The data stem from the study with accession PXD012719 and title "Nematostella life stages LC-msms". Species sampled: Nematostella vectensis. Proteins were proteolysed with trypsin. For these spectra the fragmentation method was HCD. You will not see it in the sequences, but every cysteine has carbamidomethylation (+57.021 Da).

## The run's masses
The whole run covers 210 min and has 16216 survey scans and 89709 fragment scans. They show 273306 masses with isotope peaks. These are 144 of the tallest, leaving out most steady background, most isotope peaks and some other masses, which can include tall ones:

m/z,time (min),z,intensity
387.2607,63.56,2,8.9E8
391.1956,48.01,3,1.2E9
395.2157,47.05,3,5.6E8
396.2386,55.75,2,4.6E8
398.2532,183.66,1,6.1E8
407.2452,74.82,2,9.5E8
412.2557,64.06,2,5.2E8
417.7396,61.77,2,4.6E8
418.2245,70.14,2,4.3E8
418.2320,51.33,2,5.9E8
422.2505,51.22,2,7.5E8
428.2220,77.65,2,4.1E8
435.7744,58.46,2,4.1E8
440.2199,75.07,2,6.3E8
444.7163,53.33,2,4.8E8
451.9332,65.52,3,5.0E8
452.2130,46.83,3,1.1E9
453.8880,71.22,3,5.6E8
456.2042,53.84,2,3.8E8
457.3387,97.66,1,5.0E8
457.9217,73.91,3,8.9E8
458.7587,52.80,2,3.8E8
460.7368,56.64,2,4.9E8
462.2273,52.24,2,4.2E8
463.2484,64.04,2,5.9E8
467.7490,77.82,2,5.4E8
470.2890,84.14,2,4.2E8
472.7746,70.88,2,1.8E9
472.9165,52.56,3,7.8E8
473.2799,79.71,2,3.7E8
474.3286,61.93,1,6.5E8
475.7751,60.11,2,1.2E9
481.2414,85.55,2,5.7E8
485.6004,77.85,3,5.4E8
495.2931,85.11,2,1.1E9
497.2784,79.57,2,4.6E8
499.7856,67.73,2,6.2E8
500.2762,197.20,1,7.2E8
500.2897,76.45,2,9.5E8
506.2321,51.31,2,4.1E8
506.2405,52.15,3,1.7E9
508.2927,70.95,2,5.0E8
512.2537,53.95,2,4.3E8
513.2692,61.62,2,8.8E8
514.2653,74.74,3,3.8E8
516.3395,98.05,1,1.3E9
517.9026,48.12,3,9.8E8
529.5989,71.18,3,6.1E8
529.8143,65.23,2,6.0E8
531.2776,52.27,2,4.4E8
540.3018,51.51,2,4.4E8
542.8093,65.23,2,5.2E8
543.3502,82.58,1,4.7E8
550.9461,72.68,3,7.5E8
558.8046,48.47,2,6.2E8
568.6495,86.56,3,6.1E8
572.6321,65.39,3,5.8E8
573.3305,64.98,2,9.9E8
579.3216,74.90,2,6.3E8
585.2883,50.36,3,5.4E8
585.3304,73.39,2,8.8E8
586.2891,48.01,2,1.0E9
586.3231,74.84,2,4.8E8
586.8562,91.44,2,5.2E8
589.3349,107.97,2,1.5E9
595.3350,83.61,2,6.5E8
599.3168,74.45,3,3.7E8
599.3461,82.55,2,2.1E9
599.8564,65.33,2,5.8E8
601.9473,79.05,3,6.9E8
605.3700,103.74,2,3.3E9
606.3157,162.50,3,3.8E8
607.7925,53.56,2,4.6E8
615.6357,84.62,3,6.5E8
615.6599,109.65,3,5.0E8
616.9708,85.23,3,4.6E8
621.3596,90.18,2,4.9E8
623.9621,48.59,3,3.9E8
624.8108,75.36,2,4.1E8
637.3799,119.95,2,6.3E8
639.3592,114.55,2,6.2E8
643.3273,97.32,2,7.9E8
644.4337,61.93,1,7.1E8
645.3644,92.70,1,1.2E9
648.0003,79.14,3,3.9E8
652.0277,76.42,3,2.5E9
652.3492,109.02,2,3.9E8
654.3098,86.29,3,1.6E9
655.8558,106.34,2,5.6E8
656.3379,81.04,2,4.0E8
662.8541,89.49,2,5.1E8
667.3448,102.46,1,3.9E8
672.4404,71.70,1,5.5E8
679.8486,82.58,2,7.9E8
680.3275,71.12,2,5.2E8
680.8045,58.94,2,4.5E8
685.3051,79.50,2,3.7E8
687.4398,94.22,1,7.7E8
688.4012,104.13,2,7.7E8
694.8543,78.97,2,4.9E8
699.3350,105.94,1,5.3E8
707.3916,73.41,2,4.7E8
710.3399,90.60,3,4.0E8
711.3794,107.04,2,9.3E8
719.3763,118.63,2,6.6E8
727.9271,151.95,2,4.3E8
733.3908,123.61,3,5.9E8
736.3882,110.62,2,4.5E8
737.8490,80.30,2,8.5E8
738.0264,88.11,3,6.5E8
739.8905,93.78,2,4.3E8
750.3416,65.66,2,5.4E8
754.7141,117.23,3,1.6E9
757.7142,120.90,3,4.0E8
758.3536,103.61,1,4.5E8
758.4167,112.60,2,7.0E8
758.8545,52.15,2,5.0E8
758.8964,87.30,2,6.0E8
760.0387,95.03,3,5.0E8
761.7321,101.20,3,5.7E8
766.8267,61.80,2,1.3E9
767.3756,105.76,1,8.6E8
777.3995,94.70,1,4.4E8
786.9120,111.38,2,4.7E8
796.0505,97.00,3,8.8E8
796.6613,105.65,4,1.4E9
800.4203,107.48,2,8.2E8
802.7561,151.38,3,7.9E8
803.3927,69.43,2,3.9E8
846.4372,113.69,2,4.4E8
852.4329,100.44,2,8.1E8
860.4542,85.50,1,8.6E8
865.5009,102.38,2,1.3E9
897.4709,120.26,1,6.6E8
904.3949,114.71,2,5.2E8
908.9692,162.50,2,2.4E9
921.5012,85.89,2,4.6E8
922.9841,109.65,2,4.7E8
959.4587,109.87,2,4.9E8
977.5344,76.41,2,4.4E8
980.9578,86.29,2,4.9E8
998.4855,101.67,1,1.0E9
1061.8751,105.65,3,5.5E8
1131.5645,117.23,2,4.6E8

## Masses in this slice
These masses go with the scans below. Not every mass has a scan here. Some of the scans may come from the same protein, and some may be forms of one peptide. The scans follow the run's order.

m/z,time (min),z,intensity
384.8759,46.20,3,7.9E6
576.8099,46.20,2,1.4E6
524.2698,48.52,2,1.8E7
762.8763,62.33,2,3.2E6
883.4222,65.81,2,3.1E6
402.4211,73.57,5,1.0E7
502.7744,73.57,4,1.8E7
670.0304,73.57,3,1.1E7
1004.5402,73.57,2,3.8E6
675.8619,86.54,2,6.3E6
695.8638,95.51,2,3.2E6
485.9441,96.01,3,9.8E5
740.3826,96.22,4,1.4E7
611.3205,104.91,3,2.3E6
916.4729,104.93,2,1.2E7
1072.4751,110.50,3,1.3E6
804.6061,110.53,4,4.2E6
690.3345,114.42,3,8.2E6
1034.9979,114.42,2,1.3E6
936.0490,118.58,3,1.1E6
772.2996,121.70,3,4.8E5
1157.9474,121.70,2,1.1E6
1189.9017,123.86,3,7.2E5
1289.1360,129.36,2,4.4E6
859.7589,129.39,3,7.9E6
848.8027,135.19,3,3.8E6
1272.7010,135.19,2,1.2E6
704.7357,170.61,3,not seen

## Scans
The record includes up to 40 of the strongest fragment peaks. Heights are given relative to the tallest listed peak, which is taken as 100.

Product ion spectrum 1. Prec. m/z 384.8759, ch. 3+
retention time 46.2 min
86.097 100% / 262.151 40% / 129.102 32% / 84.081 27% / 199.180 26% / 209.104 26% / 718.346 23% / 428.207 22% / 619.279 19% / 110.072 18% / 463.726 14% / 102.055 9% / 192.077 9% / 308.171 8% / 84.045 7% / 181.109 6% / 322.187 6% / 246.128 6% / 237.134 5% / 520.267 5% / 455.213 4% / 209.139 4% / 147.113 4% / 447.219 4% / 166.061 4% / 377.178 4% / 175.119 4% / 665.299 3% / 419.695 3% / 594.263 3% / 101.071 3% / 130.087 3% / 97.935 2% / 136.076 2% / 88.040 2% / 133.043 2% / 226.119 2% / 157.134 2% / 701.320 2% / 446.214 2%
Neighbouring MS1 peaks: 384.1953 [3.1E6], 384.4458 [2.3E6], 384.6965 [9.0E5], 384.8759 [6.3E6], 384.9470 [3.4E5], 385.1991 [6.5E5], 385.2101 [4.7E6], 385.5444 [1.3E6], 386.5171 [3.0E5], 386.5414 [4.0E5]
Proposed peptide: LIAHVNQDSR
Estimated probability: 99%
Source protein: Alpha-mannosidase (NEMVEDRAFT_v1g244860, A7SFA1)
Assignments: imm. Q-NH3 84.045, imm. L/I 86.097, imm. D 88.040, imm. Q 101.071, imm. H 110.072, y1 175.119, AH-CO internal 181.109, a2 199.180, AH internal 209.104, HV-CO internal 209.139, HV internal 237.134, y2 262.151, AHV internal 308.171, IAH internal 322.187, y3 377.178, y7-NH3 2+ 419.695, y7 2+ 428.207, y8-NH3 2+ 455.213, y8 2+ 463.726, y9 2+ 520.267, y5 619.279, y6-NH3 701.320, y6 718.346

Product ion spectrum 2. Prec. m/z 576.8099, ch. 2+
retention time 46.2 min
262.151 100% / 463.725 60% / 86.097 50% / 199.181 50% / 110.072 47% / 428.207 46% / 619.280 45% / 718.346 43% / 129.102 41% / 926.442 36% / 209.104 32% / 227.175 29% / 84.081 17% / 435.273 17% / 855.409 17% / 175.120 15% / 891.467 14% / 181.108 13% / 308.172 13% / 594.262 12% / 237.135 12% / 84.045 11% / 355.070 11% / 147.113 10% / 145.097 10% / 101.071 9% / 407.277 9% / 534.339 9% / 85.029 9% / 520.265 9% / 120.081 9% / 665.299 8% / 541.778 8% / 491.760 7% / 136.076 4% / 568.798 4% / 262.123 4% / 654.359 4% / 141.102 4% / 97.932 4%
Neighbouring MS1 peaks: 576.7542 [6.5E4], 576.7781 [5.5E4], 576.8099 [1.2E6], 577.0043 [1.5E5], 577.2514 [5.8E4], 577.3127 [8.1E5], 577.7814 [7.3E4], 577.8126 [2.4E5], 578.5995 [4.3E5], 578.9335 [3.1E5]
Same neutral mass as scan 1, at another charge and at about the same time. The peaks in common include scan 1's y1, y2, y5, y6, y7 2+, y8 2+ and y9 2+.
Proposed peptide: LIAHVNQDSR
Estimated probability: 99%
Source protein: Alpha-mannosidase (NEMVEDRAFT_v1g244860, A7SFA1)
Assignments: imm. Q-NH3 84.045, imm. L/I 86.097, imm. Q 101.071, imm. H 110.072, y1 175.120, AH-CO internal 181.108, a2 199.181, AH internal 209.104, b2 227.175, HV internal 237.135, y2 262.151, AHV internal 308.172, a4 407.277, y7 2+ 428.207, b4 435.273, y8 2+ 463.725, y9 2+ 520.265, b5 534.339, y5 619.280, y6 718.346, y7 855.409, b8 891.467, y8 926.442

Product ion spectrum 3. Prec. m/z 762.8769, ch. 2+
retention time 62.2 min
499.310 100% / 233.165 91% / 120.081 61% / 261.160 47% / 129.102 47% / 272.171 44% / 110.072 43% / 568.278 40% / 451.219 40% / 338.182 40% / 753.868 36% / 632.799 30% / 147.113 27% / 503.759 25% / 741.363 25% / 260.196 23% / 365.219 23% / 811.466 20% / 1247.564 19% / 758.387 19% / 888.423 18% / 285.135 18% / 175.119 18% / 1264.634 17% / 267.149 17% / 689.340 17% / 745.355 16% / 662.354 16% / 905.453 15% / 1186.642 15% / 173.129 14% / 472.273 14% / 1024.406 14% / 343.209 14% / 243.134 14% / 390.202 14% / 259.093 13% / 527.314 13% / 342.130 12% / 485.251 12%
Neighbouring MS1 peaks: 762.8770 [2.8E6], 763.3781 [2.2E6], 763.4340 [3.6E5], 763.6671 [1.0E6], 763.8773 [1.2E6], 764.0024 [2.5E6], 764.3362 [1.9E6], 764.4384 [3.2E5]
Proposed peptide: FIEETFGSDARPR
Estimated probability: 99%
Source protein: Alpha-mannosidase (NEMVEDRAFT_v1g244860, A7SFA1)
Assignments: imm. F 120.081, y1 175.119, a2 233.165, IE internal 243.134, EE internal 259.093, b2 261.160, y2 272.171, b3 390.202, y4 499.310, y9 2+ 503.759, y10 2+ 568.278, y11 2+ 632.799, y12 2+ 689.340, y7-NH3 741.363, precursor-H2O 2+ 753.868, y7 758.387, y8 905.453, y11-NH3 1247.564

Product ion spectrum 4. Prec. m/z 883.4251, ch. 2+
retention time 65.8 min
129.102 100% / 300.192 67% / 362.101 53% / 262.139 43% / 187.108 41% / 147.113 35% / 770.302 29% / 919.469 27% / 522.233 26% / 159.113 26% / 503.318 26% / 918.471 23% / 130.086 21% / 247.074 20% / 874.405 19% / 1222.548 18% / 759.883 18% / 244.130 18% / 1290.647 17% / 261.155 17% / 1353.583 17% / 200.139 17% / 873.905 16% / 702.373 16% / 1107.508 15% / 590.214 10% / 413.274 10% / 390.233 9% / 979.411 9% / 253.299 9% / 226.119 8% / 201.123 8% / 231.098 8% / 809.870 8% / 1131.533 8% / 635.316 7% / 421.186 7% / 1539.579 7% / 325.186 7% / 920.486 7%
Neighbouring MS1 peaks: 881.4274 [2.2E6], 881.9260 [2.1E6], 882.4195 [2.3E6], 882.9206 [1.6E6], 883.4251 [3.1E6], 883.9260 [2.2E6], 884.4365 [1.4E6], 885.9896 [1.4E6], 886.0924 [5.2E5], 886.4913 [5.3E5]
Proposed peptide: SVLLMDKDNDITCNK
Estimated probability: 99%
Source protein: Alpha-2-macroglobulin bait region domain-containing protein (NEMVEDRAFT_v1g131171, A7STJ7)
Assignments: y1-H2O 129.102, y1-NH3 130.086, y1 147.113, a2 159.113, b2 187.108, y2-NH3 244.130, MD internal 247.074, y2 261.155, b3 300.192, b4 413.274, y3 421.186, y4 522.233, y5 635.316, y8 979.411, y9 1107.508, b10 1131.533, y11 1353.583

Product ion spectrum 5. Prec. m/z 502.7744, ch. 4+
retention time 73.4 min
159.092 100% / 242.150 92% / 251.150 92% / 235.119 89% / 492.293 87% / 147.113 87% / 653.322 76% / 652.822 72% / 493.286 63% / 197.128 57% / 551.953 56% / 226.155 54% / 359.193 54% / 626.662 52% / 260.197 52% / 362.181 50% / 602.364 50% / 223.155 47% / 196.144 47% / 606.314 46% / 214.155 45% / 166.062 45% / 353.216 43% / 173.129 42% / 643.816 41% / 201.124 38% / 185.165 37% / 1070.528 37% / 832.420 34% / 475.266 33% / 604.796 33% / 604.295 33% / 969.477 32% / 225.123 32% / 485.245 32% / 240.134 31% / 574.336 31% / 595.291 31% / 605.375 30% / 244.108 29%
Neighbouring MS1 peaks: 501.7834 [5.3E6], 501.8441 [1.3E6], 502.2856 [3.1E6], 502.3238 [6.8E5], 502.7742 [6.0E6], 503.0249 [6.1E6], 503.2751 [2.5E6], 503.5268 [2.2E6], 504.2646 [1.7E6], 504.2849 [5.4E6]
Proposed peptide: LQIHIVPHTHDDVGWLK
Estimated probability: 99%
Source protein: Alpha-mannosidase (NEMVEDRAFT_v1g244860, A7SFA1)
Assignments: y1 147.113, imm. W 159.092, VP internal 197.128, a2 214.155, IH-CO internal 223.155, b2-NH3 225.123, PH internal 235.119, b2 242.150, GW internal 244.108, IH internal 251.150, y2 260.197, b4-NH3 475.266, y8 2+ 485.245, b4 492.293, y14 3+ 551.953, y10-H2O 2+ 595.291, y5 602.364, y10 2+ 604.295, y10 2+ M+1 604.796, b5 605.375, y11-H2O 2+ 643.816, y11 2+ 652.822, y11 2+ M+1 653.322, y7 832.420, y8 969.477, y9 1070.528

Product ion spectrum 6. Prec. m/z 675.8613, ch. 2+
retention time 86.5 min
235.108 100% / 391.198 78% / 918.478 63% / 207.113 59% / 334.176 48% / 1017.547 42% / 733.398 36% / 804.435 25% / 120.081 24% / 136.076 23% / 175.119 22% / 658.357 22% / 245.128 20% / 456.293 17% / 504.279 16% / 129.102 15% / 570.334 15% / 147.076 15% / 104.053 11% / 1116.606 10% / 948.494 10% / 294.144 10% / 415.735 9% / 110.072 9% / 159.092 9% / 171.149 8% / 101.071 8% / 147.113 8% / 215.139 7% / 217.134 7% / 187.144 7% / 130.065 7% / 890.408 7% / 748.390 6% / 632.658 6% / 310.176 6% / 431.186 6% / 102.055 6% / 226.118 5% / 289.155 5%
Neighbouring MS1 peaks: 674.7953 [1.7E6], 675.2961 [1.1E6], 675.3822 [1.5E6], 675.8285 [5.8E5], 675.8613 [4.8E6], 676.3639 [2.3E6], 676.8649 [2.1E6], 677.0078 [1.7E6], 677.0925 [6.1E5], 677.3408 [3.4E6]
Proposed peptide: SFVVNAYNPIAR
Estimated probability: 99%
Source protein: Alpha-mannosidase (NEMVEDRAFT_v1g244860, A7SFA1)
Assignments: imm. F 120.081, imm. Y 136.076, y1 175.119, a2 207.113, b2 235.108, b3 334.176, y4 456.293, y5 570.334, y6 733.398, y7 804.435, y8 918.478, y9 1017.547, y10 1116.606

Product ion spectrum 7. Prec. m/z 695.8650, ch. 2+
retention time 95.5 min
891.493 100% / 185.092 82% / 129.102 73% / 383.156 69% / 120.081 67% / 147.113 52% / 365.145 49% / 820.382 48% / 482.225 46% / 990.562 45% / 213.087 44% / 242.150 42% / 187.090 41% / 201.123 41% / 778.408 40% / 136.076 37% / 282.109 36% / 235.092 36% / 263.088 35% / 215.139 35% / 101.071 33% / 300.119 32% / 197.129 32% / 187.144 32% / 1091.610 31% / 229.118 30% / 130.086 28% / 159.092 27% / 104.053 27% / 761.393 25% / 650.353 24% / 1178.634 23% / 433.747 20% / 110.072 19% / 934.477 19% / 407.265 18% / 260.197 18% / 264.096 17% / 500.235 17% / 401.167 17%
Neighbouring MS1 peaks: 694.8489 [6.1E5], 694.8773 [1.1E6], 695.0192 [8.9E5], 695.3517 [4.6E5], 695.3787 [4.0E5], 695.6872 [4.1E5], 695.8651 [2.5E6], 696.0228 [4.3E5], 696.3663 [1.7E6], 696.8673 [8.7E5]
Proposed peptide: DPSTVIQNEFIK
Estimated probability: 99%
Source protein: Alpha-mannosidase (NEMVEDRAFT_v1g244860, A7SFA1)
Assignments: imm. Q 101.071, imm. F 120.081, y1-H2O 129.102, y1-NH3 130.086, y1 147.113, a2 185.092, TV internal 201.123, b2 213.087, IQ internal 242.150, y2 260.197, b3-H2O 282.109, b3 300.119, b4-H2O 383.156, b4 401.167, y3 407.265, b5-H2O 482.225, b5 500.235, y5 650.353, y6 778.408, y7 891.493, y8 990.562, y9 1091.610, y10 1178.634

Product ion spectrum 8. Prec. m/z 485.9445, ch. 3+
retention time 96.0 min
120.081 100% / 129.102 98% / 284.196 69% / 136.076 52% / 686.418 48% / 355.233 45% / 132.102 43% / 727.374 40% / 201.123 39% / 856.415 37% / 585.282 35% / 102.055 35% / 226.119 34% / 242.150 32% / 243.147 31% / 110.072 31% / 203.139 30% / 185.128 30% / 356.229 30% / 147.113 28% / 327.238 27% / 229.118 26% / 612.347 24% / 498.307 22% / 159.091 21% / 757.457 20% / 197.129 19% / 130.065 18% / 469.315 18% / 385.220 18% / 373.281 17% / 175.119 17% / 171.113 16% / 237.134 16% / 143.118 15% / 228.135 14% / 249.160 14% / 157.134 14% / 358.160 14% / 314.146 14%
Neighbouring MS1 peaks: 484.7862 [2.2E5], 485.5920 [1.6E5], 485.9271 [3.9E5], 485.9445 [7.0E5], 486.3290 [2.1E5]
Proposed peptide: VEELNLAANQLLK with an M+1 precursor
Estimated probability: 98%
Source protein: Alpha-mannosidase (NEMVEDRAFT_v1g244860, A7SFA1)
Assignments: imm. E 102.055, y1-H2O 129.102, y1 147.113, a2 201.123, b2 229.118, b3 358.160, y3 373.281, b5 585.282, y6 686.418, y7 757.457

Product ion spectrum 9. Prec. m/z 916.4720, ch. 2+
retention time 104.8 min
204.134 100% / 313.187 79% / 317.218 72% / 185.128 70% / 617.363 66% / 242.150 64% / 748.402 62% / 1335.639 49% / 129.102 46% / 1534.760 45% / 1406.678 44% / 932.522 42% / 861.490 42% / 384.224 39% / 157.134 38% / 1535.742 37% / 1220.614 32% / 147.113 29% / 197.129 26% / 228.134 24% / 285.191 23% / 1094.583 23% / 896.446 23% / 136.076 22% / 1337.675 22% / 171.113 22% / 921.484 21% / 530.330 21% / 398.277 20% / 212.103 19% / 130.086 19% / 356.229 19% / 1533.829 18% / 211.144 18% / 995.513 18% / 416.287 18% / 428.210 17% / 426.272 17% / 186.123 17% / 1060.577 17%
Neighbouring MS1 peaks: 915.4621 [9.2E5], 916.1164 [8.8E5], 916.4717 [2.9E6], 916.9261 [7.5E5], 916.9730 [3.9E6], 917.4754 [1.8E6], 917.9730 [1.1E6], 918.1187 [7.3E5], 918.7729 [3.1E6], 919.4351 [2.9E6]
Proposed peptide: LAIGAADCQALMSNVIGK
Estimated probability: 99%
Source protein: Alpha-mannosidase (NEMVEDRAFT_v1g244860, A7SFA1)
Assignments: y1-H2O 129.102, y1-NH3 130.086, y1 147.113, a2 157.134, IG internal 171.113, b2 185.128, y2-H2O 186.123, y2 204.134, AIG internal 242.150, QAL internal 313.187, y3 317.218, NVIG internal 384.224, y4-H2O 398.277, y4 416.287, b5 426.272, y5 530.330, y6 617.363, y7 748.402, y8 861.490, y9 932.522, y10 1060.577, y11 1220.614, y12 1335.639, y13 1406.678

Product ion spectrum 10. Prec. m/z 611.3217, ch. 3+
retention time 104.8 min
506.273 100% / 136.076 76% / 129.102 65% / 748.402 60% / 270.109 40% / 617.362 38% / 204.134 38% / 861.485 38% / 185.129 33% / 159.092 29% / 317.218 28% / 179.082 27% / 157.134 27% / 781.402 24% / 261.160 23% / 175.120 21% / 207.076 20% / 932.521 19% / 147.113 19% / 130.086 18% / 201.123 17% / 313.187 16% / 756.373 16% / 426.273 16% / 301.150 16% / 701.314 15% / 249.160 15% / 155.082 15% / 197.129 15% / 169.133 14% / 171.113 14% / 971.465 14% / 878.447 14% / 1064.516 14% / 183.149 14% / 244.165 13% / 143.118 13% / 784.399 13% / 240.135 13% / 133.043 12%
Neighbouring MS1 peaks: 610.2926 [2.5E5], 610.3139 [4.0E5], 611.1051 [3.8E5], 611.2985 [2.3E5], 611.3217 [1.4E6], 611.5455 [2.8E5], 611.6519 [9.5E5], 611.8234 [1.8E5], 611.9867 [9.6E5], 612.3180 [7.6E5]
The same neutral mass as scan 9, at another charge and at about the same time. Recurring here: scan 9's b5, y1, y2, y3, y6, y7, y8 and y9.
Proposed peptide: LAIGAADCQALMSNVIGK
Estimated probability: 99%
Source protein: Alpha-mannosidase (NEMVEDRAFT_v1g244860, A7SFA1)
Assignments: y1-H2O 129.102, y1-NH3 130.086, imm. C(cam) 133.043, y1 147.113, a2 157.134, b2 185.129, y2 204.134, SNV internal 301.150, QAL internal 313.187, y3 317.218, b5 426.273, y6 617.362, y7 748.402, y8 861.485, y9 932.521, b10 971.465

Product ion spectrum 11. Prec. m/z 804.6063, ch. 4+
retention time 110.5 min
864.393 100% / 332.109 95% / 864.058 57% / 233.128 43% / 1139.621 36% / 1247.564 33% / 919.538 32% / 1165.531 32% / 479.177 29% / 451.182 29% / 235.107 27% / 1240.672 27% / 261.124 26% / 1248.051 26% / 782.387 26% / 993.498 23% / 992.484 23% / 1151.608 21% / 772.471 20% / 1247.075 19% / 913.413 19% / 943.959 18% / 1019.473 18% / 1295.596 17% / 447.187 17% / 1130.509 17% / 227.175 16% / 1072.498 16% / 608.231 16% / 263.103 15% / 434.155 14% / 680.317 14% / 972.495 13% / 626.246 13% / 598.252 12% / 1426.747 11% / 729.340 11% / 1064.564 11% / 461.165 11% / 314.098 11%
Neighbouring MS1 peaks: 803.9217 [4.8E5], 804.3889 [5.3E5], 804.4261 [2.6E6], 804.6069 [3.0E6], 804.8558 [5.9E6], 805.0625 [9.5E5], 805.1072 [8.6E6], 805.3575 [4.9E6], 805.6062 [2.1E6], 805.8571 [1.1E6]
Proposed peptide: TDDFFPYADCPHCYWTGYFTSRPALK
Estimated probability: 99%
Source protein: Alpha-mannosidase (NEMVEDRAFT_v1g244860, A7SFA1)
Assignments: PY-CO internal 233.128, YA internal 235.107, PY internal 261.124, DF internal 263.103, b3-H2O 314.098, b3 332.109, PYAD internal 447.187, a4 451.182, b4-H2O 461.165, b4 479.177, a5 598.252, b5-H2O 608.231, b5 626.246, y7 772.471, y21 3+ 864.058, y21 3+ M+1 864.393, y8 919.538, y15 2+ 943.959, y16 2+ 992.484, y17 2+ 1072.498, y10 1139.621, y19 2+ 1165.531, y11 1240.672, y20 2+ 1247.075, y21 2+ 1295.596, y12 1426.747

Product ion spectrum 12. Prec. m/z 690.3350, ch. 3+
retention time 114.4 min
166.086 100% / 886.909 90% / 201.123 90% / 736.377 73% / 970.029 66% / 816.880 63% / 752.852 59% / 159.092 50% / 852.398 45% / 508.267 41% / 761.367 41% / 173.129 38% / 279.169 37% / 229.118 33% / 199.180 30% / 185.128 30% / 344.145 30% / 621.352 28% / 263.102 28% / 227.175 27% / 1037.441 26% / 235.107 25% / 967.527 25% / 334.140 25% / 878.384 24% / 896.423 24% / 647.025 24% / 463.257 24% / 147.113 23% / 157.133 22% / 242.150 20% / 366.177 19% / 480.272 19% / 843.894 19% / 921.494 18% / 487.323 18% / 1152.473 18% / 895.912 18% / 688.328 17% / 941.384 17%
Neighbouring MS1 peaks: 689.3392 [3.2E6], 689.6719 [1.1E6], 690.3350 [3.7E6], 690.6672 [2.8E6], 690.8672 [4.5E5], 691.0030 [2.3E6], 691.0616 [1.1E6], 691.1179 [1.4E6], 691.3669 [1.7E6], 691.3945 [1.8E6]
Proposed peptide: IAWHIDPFGHSNEQASLF
Estimated probability: 99%
Source protein: Alpha-mannosidase (NEMVEDRAFT_v1g244860, A7SFA1)
Assignments: a2 157.133, imm. W 159.092, y1 166.086, SL-CO internal 173.129, b2 185.128, SL internal 201.123, ID internal 229.118, y2 279.169, HID internal 366.177, a4 480.272, b4 508.267, b5 621.352, b12 2+ 688.328, b6 736.377, b13 2+ 752.852, b14 2+ 816.880, b15-NH3 2+ 843.894, b15 2+ 852.398, y8-NH3 878.384, b16-H2O 2+ 886.909, b16 2+ 895.912

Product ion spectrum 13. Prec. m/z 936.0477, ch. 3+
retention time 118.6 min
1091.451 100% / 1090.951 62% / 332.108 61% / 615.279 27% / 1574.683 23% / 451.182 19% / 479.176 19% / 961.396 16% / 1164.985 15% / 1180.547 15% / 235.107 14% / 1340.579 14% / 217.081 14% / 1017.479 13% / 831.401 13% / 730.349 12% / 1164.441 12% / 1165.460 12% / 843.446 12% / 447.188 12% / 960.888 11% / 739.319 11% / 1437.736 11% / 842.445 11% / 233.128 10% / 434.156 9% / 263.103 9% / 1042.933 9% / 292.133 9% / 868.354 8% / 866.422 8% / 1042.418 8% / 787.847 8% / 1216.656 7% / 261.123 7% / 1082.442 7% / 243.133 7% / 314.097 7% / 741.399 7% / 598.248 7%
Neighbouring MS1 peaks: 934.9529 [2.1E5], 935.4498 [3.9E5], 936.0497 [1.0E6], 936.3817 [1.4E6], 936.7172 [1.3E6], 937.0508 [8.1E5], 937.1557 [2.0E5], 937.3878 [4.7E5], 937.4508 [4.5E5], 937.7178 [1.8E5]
Relative to scan 11, the neutral mass is about 409.27 Da lighter. Shared peaks include that scan's b3 and b4. Shifted by that mass, divided by the ion's charge: scan 11's y10 to 730.349 (y6 here), y11 to 831.401 (y7 here), y12 to 1017.479 (y8 here), y15 2+ to 739.319 (y11 2+ here), y16 2+ to 787.847 (y12 2+ here).
Proposed peptide: TDDFFPYADCPHCYWTGYFTSR
Estimated probability: 99%
Source protein: Alpha-mannosidase (NEMVEDRAFT_v1g244860, A7SFA1)
Assignments: b2 217.081, PY-CO internal 233.128, YA internal 235.107, PY internal 261.123, DF internal 263.103, b3-H2O 314.097, b3 332.108, PYAD internal 447.188, a4 451.182, b4 479.176, y6 730.349, y11 2+ 739.319, y12 2+ 787.847, y7 831.401, b7-H2O 868.354, y15 2+ 960.888, y15 2+ M+1 961.396, y8 1017.479, y16 2+ 1042.418, y17-NH3 2+ 1082.442, y17 2+ 1090.951, y17 2+ M+1 1091.451, y9 1180.547, y10 1340.579, y12 1574.683

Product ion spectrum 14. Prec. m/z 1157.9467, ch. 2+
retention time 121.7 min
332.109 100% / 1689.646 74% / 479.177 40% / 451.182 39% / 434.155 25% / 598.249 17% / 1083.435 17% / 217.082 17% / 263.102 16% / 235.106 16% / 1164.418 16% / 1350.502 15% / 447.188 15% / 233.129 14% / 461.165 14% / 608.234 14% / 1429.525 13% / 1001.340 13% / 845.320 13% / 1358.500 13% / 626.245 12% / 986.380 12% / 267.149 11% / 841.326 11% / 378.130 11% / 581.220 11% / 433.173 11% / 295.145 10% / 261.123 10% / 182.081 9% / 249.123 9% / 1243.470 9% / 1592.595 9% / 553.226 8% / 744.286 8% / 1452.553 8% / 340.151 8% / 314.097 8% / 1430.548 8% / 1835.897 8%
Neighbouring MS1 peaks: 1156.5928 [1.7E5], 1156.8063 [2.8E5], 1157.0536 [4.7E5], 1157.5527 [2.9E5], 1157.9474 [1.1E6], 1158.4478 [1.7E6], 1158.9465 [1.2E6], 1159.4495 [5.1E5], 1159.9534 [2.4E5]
Against scan 13, this peptide measures about 491.24 Da lighter. Shared peaks include that scan's b2, b3 and b4. Moved by the same mass, divided by the ion's charge: that scan's y7 to 340.151 (y3 here), y12 to 1083.435 (y8 here), y17 2+ to 845.320 (y13 2+ here).
Proposed peptide: TDDFFPYADCPHCYWTGY
Estimated probability: 99%
Source protein: Alpha-mannosidase (NEMVEDRAFT_v1g244860, A7SFA1)
Assignments: y1 182.081, b2 217.082, PY-CO internal 233.129, YA internal 235.106, PY internal 261.123, DF internal 263.102, FF-CO internal 267.149, FF internal 295.145, b3-H2O 314.097, b3 332.109, y3 340.151, DDF internal 378.130, PYAD internal 447.188, a4 451.182, b4-H2O 461.165, b4 479.177, a5 598.249, b5-H2O 608.234, b5 626.245, y13 2+ 845.320, y7 986.380, y8 1083.435, y9 1243.470, y10 1358.500, y11 1429.525, y12 1592.595, y13 1689.646

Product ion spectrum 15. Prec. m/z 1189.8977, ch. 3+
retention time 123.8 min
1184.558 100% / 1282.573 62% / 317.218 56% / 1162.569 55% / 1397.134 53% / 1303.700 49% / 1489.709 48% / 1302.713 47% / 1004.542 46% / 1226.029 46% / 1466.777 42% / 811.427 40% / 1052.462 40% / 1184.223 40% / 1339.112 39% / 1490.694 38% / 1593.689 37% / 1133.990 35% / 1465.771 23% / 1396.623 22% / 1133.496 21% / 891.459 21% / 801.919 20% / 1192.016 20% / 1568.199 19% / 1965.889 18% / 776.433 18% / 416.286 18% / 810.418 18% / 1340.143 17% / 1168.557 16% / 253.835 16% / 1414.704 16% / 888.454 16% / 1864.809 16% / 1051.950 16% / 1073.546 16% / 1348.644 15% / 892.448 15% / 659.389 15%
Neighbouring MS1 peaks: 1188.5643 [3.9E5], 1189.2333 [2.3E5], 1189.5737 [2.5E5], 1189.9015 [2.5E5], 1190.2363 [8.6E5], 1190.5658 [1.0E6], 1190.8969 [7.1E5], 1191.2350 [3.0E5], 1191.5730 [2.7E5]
Proposed peptide: RLEFINGGWCMNDEAATHYNAIIDQMTVGLK
Estimated probability: 90%
Source protein: Alpha-mannosidase (NEMVEDRAFT_v1g244860, A7SFA1)
Assignments: y3 317.218, y4 416.286, b5 659.389, y7 776.433, y14 2+ 801.919, y8 891.459, y9 1004.542, b18 2+ 1051.950, b9 1073.546, b19 2+ 1133.496, b19 2+ M+1 1133.990, precursor-NH3 3+ 1184.223, precursor-NH3 3+ M+1 1184.558, b21 2+ 1226.029, b22 2+ 1282.573, y12 1302.713, b23 2+ 1339.112, b24 2+ 1396.623, b24 2+ M+1 1397.134, y13 1465.771, b27-NH3 2+ 1568.199, b13 1593.689, b16 1864.809

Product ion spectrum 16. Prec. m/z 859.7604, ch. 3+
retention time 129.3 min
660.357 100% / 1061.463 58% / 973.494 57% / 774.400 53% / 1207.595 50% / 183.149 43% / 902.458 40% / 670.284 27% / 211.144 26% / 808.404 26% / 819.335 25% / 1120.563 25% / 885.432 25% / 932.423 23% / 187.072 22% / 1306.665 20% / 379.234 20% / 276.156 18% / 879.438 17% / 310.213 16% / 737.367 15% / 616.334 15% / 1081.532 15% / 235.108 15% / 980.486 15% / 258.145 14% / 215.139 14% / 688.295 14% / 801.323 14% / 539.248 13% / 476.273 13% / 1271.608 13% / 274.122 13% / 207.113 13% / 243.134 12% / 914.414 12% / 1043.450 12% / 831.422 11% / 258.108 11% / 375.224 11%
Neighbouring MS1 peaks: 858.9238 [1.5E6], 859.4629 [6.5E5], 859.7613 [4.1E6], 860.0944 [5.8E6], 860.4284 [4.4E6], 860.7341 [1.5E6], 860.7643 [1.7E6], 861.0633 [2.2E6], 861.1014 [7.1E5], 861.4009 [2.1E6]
Proposed peptide: ELGEQMMLEPIVSFAQNPSTVEK
Estimated probability: 99%
Source protein: Alpha-mannosidase (NEMVEDRAFT_v1g244860, A7SFA1)
Assignments: PI-CO internal 183.149, GE internal 187.072, SF-CO internal 207.113, PI internal 211.144, a2 215.139, SF internal 235.108, b2 243.134, EQ internal 258.108, y2-H2O 258.145, y2 276.156, PIV internal 310.213, y3 375.224, y4 476.273, b5-H2O 539.248, y6 660.357, b6-H2O 670.284, b6 688.295, y7 774.400, b7-H2O 801.323, b7 819.335, y8-NH3 885.432, y8 902.458, b8-H2O 914.414, b8 932.423, y9 973.494, b9-H2O 1043.450, b9 1061.463, y10 1120.563, y11 1207.595, b11 1271.608, y12 1306.665
Probably mixed in: LCYVALDFEQEMTTAASSSSLEK (3+, m/z 860.73): b2 274.122, y7 737.367, y8 808.404, y9 879.438, y10 980.486, y11 1081.532

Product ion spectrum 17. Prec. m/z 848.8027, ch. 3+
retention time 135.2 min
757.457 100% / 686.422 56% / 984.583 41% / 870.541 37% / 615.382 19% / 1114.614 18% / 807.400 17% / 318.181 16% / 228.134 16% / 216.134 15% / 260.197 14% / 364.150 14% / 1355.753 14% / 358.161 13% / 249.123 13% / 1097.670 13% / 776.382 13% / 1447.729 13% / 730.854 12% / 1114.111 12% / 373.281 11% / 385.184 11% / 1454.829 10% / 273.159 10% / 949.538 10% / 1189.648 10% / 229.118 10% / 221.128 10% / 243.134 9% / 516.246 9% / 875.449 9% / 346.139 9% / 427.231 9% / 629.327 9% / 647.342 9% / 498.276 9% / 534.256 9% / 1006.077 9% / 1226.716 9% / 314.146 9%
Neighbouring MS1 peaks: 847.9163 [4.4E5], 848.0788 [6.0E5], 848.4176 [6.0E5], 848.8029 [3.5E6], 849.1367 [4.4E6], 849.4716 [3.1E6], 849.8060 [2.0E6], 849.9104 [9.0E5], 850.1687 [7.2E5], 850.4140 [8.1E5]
Proposed peptide: GLFTDLEVSKVEELNLAANQLLK
Estimated probability: 99%
Source protein: Alpha-mannosidase (NEMVEDRAFT_v1g244860, A7SFA1)
Assignments: SK internal 216.134, FT-CO internal 221.128, LN internal 228.134, DL internal 229.118, LE internal 243.134, FT internal 249.123, y2 260.197, ANQ internal 314.146, b3 318.181, FTD-H2O internal 346.139, DLE internal 358.161, FTD internal 364.150, y3 373.281, AANQ internal 385.184, ANQL internal 427.231, b5-H2O 516.246, b5 534.256, y5 615.382, b6-H2O 629.327, b6 647.342, y6 686.422, y7 757.457, b7 776.382, y8 870.541, b8 875.449, y17 2+ 949.538, y9 984.583, y18 2+ 1006.077, y10 1097.670, y20 2+ 1114.111, y20 2+ M+1 1114.614, b11 1189.648, y11 1226.716, y12 1355.753, b13 1447.729, y13 1454.829

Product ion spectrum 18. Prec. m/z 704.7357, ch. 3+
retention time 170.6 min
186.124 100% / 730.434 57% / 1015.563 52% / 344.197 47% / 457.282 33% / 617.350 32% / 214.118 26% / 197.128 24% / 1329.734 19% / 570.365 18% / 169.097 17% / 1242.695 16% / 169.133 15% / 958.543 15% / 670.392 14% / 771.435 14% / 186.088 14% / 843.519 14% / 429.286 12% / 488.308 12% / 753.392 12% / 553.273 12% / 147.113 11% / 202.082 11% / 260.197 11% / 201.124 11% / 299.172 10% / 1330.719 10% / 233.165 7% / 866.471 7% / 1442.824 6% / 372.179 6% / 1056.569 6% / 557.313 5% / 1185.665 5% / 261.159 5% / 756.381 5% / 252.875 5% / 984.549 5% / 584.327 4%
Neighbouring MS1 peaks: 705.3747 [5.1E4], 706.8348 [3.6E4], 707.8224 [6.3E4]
Proposed peptide: NVPVFILSGGLGDIIEEVIK
Estimated probability: 99%
Source protein: 5'-nucleotidase (NEMVEDRAFT_v1g116849, A7SFU1)
Assignments: y1 147.113, VP-CO internal 169.133, a2 186.124, VP internal 197.128, LS internal 201.124, SGG internal 202.082, b2 214.118, FI-CO internal 233.165, y2 260.197, FI internal 261.159, PVF internal 344.197, IEE internal 372.179, PVFI internal 457.282, y4 488.308, b5 557.313, PVFIL internal 570.365, y5 617.350, b6 670.392, y6 730.434, y7 843.519, y8 958.543, b10 984.549, y9 1015.563, y11 1185.665, y12 1242.695, y13 1329.734

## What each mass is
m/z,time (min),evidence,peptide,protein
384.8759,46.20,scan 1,LIAHVNQDSR,Alpha-mannosidase (A7SFA1)
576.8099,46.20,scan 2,LIAHVNQDSR,Alpha-mannosidase (A7SFA1)
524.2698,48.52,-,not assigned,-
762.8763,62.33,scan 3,FIEETFGSDARPR,Alpha-mannosidase (A7SFA1)
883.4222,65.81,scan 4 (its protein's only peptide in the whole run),SVLLMDKDNDITCNK,Alpha-2-macroglobulin bait region domain-containing protein (A7STJ7) (rests on one peptide)
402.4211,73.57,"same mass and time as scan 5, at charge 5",LQIHIVPHTHDDVGWLK,Alpha-mannosidase (A7SFA1)
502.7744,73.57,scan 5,LQIHIVPHTHDDVGWLK,Alpha-mannosidase (A7SFA1)
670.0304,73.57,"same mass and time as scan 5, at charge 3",LQIHIVPHTHDDVGWLK,Alpha-mannosidase (A7SFA1)
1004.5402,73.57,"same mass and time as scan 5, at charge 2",LQIHIVPHTHDDVGWLK,Alpha-mannosidase (A7SFA1)
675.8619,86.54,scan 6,SFVVNAYNPIAR,Alpha-mannosidase (A7SFA1)
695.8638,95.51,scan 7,DPSTVIQNEFIK,Alpha-mannosidase (A7SFA1)
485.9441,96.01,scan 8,VEELNLAANQLLK with an M+1 precursor,Alpha-mannosidase (A7SFA1)
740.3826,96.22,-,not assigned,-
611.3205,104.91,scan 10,LAIGAADCQALMSNVIGK,Alpha-mannosidase (A7SFA1)
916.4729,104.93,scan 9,LAIGAADCQALMSNVIGK,Alpha-mannosidase (A7SFA1)
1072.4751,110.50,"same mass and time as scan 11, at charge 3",TDDFFPYADCPHCYWTGYFTSRPALK,Alpha-mannosidase (A7SFA1)
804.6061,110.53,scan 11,TDDFFPYADCPHCYWTGYFTSRPALK,Alpha-mannosidase (A7SFA1)
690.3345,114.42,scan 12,IAWHIDPFGHSNEQASLF,Alpha-mannosidase (A7SFA1)
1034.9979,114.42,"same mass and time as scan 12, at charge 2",IAWHIDPFGHSNEQASLF,Alpha-mannosidase (A7SFA1)
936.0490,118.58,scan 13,TDDFFPYADCPHCYWTGYFTSR,Alpha-mannosidase (A7SFA1)
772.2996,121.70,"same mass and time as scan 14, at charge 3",TDDFFPYADCPHCYWTGY,Alpha-mannosidase (A7SFA1)
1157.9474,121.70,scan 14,TDDFFPYADCPHCYWTGY,Alpha-mannosidase (A7SFA1)
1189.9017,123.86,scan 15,RLEFINGGWCMNDEAATHYNAIIDQMTVGLK,Alpha-mannosidase (A7SFA1)
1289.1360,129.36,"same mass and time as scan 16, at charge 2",ELGEQMMLEPIVSFAQNPSTVEK,Alpha-mannosidase (A7SFA1)
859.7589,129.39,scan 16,ELGEQMMLEPIVSFAQNPSTVEK,Alpha-mannosidase (A7SFA1)
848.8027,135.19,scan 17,GLFTDLEVSKVEELNLAANQLLK,Alpha-mannosidase (A7SFA1)
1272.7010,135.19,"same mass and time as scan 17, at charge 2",GLFTDLEVSKVEELNLAANQLLK,Alpha-mannosidase (A7SFA1)
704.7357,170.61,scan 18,NVPVFILSGGLGDIIEEVIK,5'-nucleotidase (A7SFU1)

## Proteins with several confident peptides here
- Scans 1, 2, 3, 5, 6, 7, 8, 9, 10, 11, 12, 13, 14, 15, 16 and 17: 14 peptides of Alpha-mannosidase (NEMVEDRAFT_v1g244860, A7SFA1). These scans cover residues 40-56, 124-185, 313-322, 348-373, 435-452, 484-495, 581-592, 837-859 and 917-939 of its 1018 residues.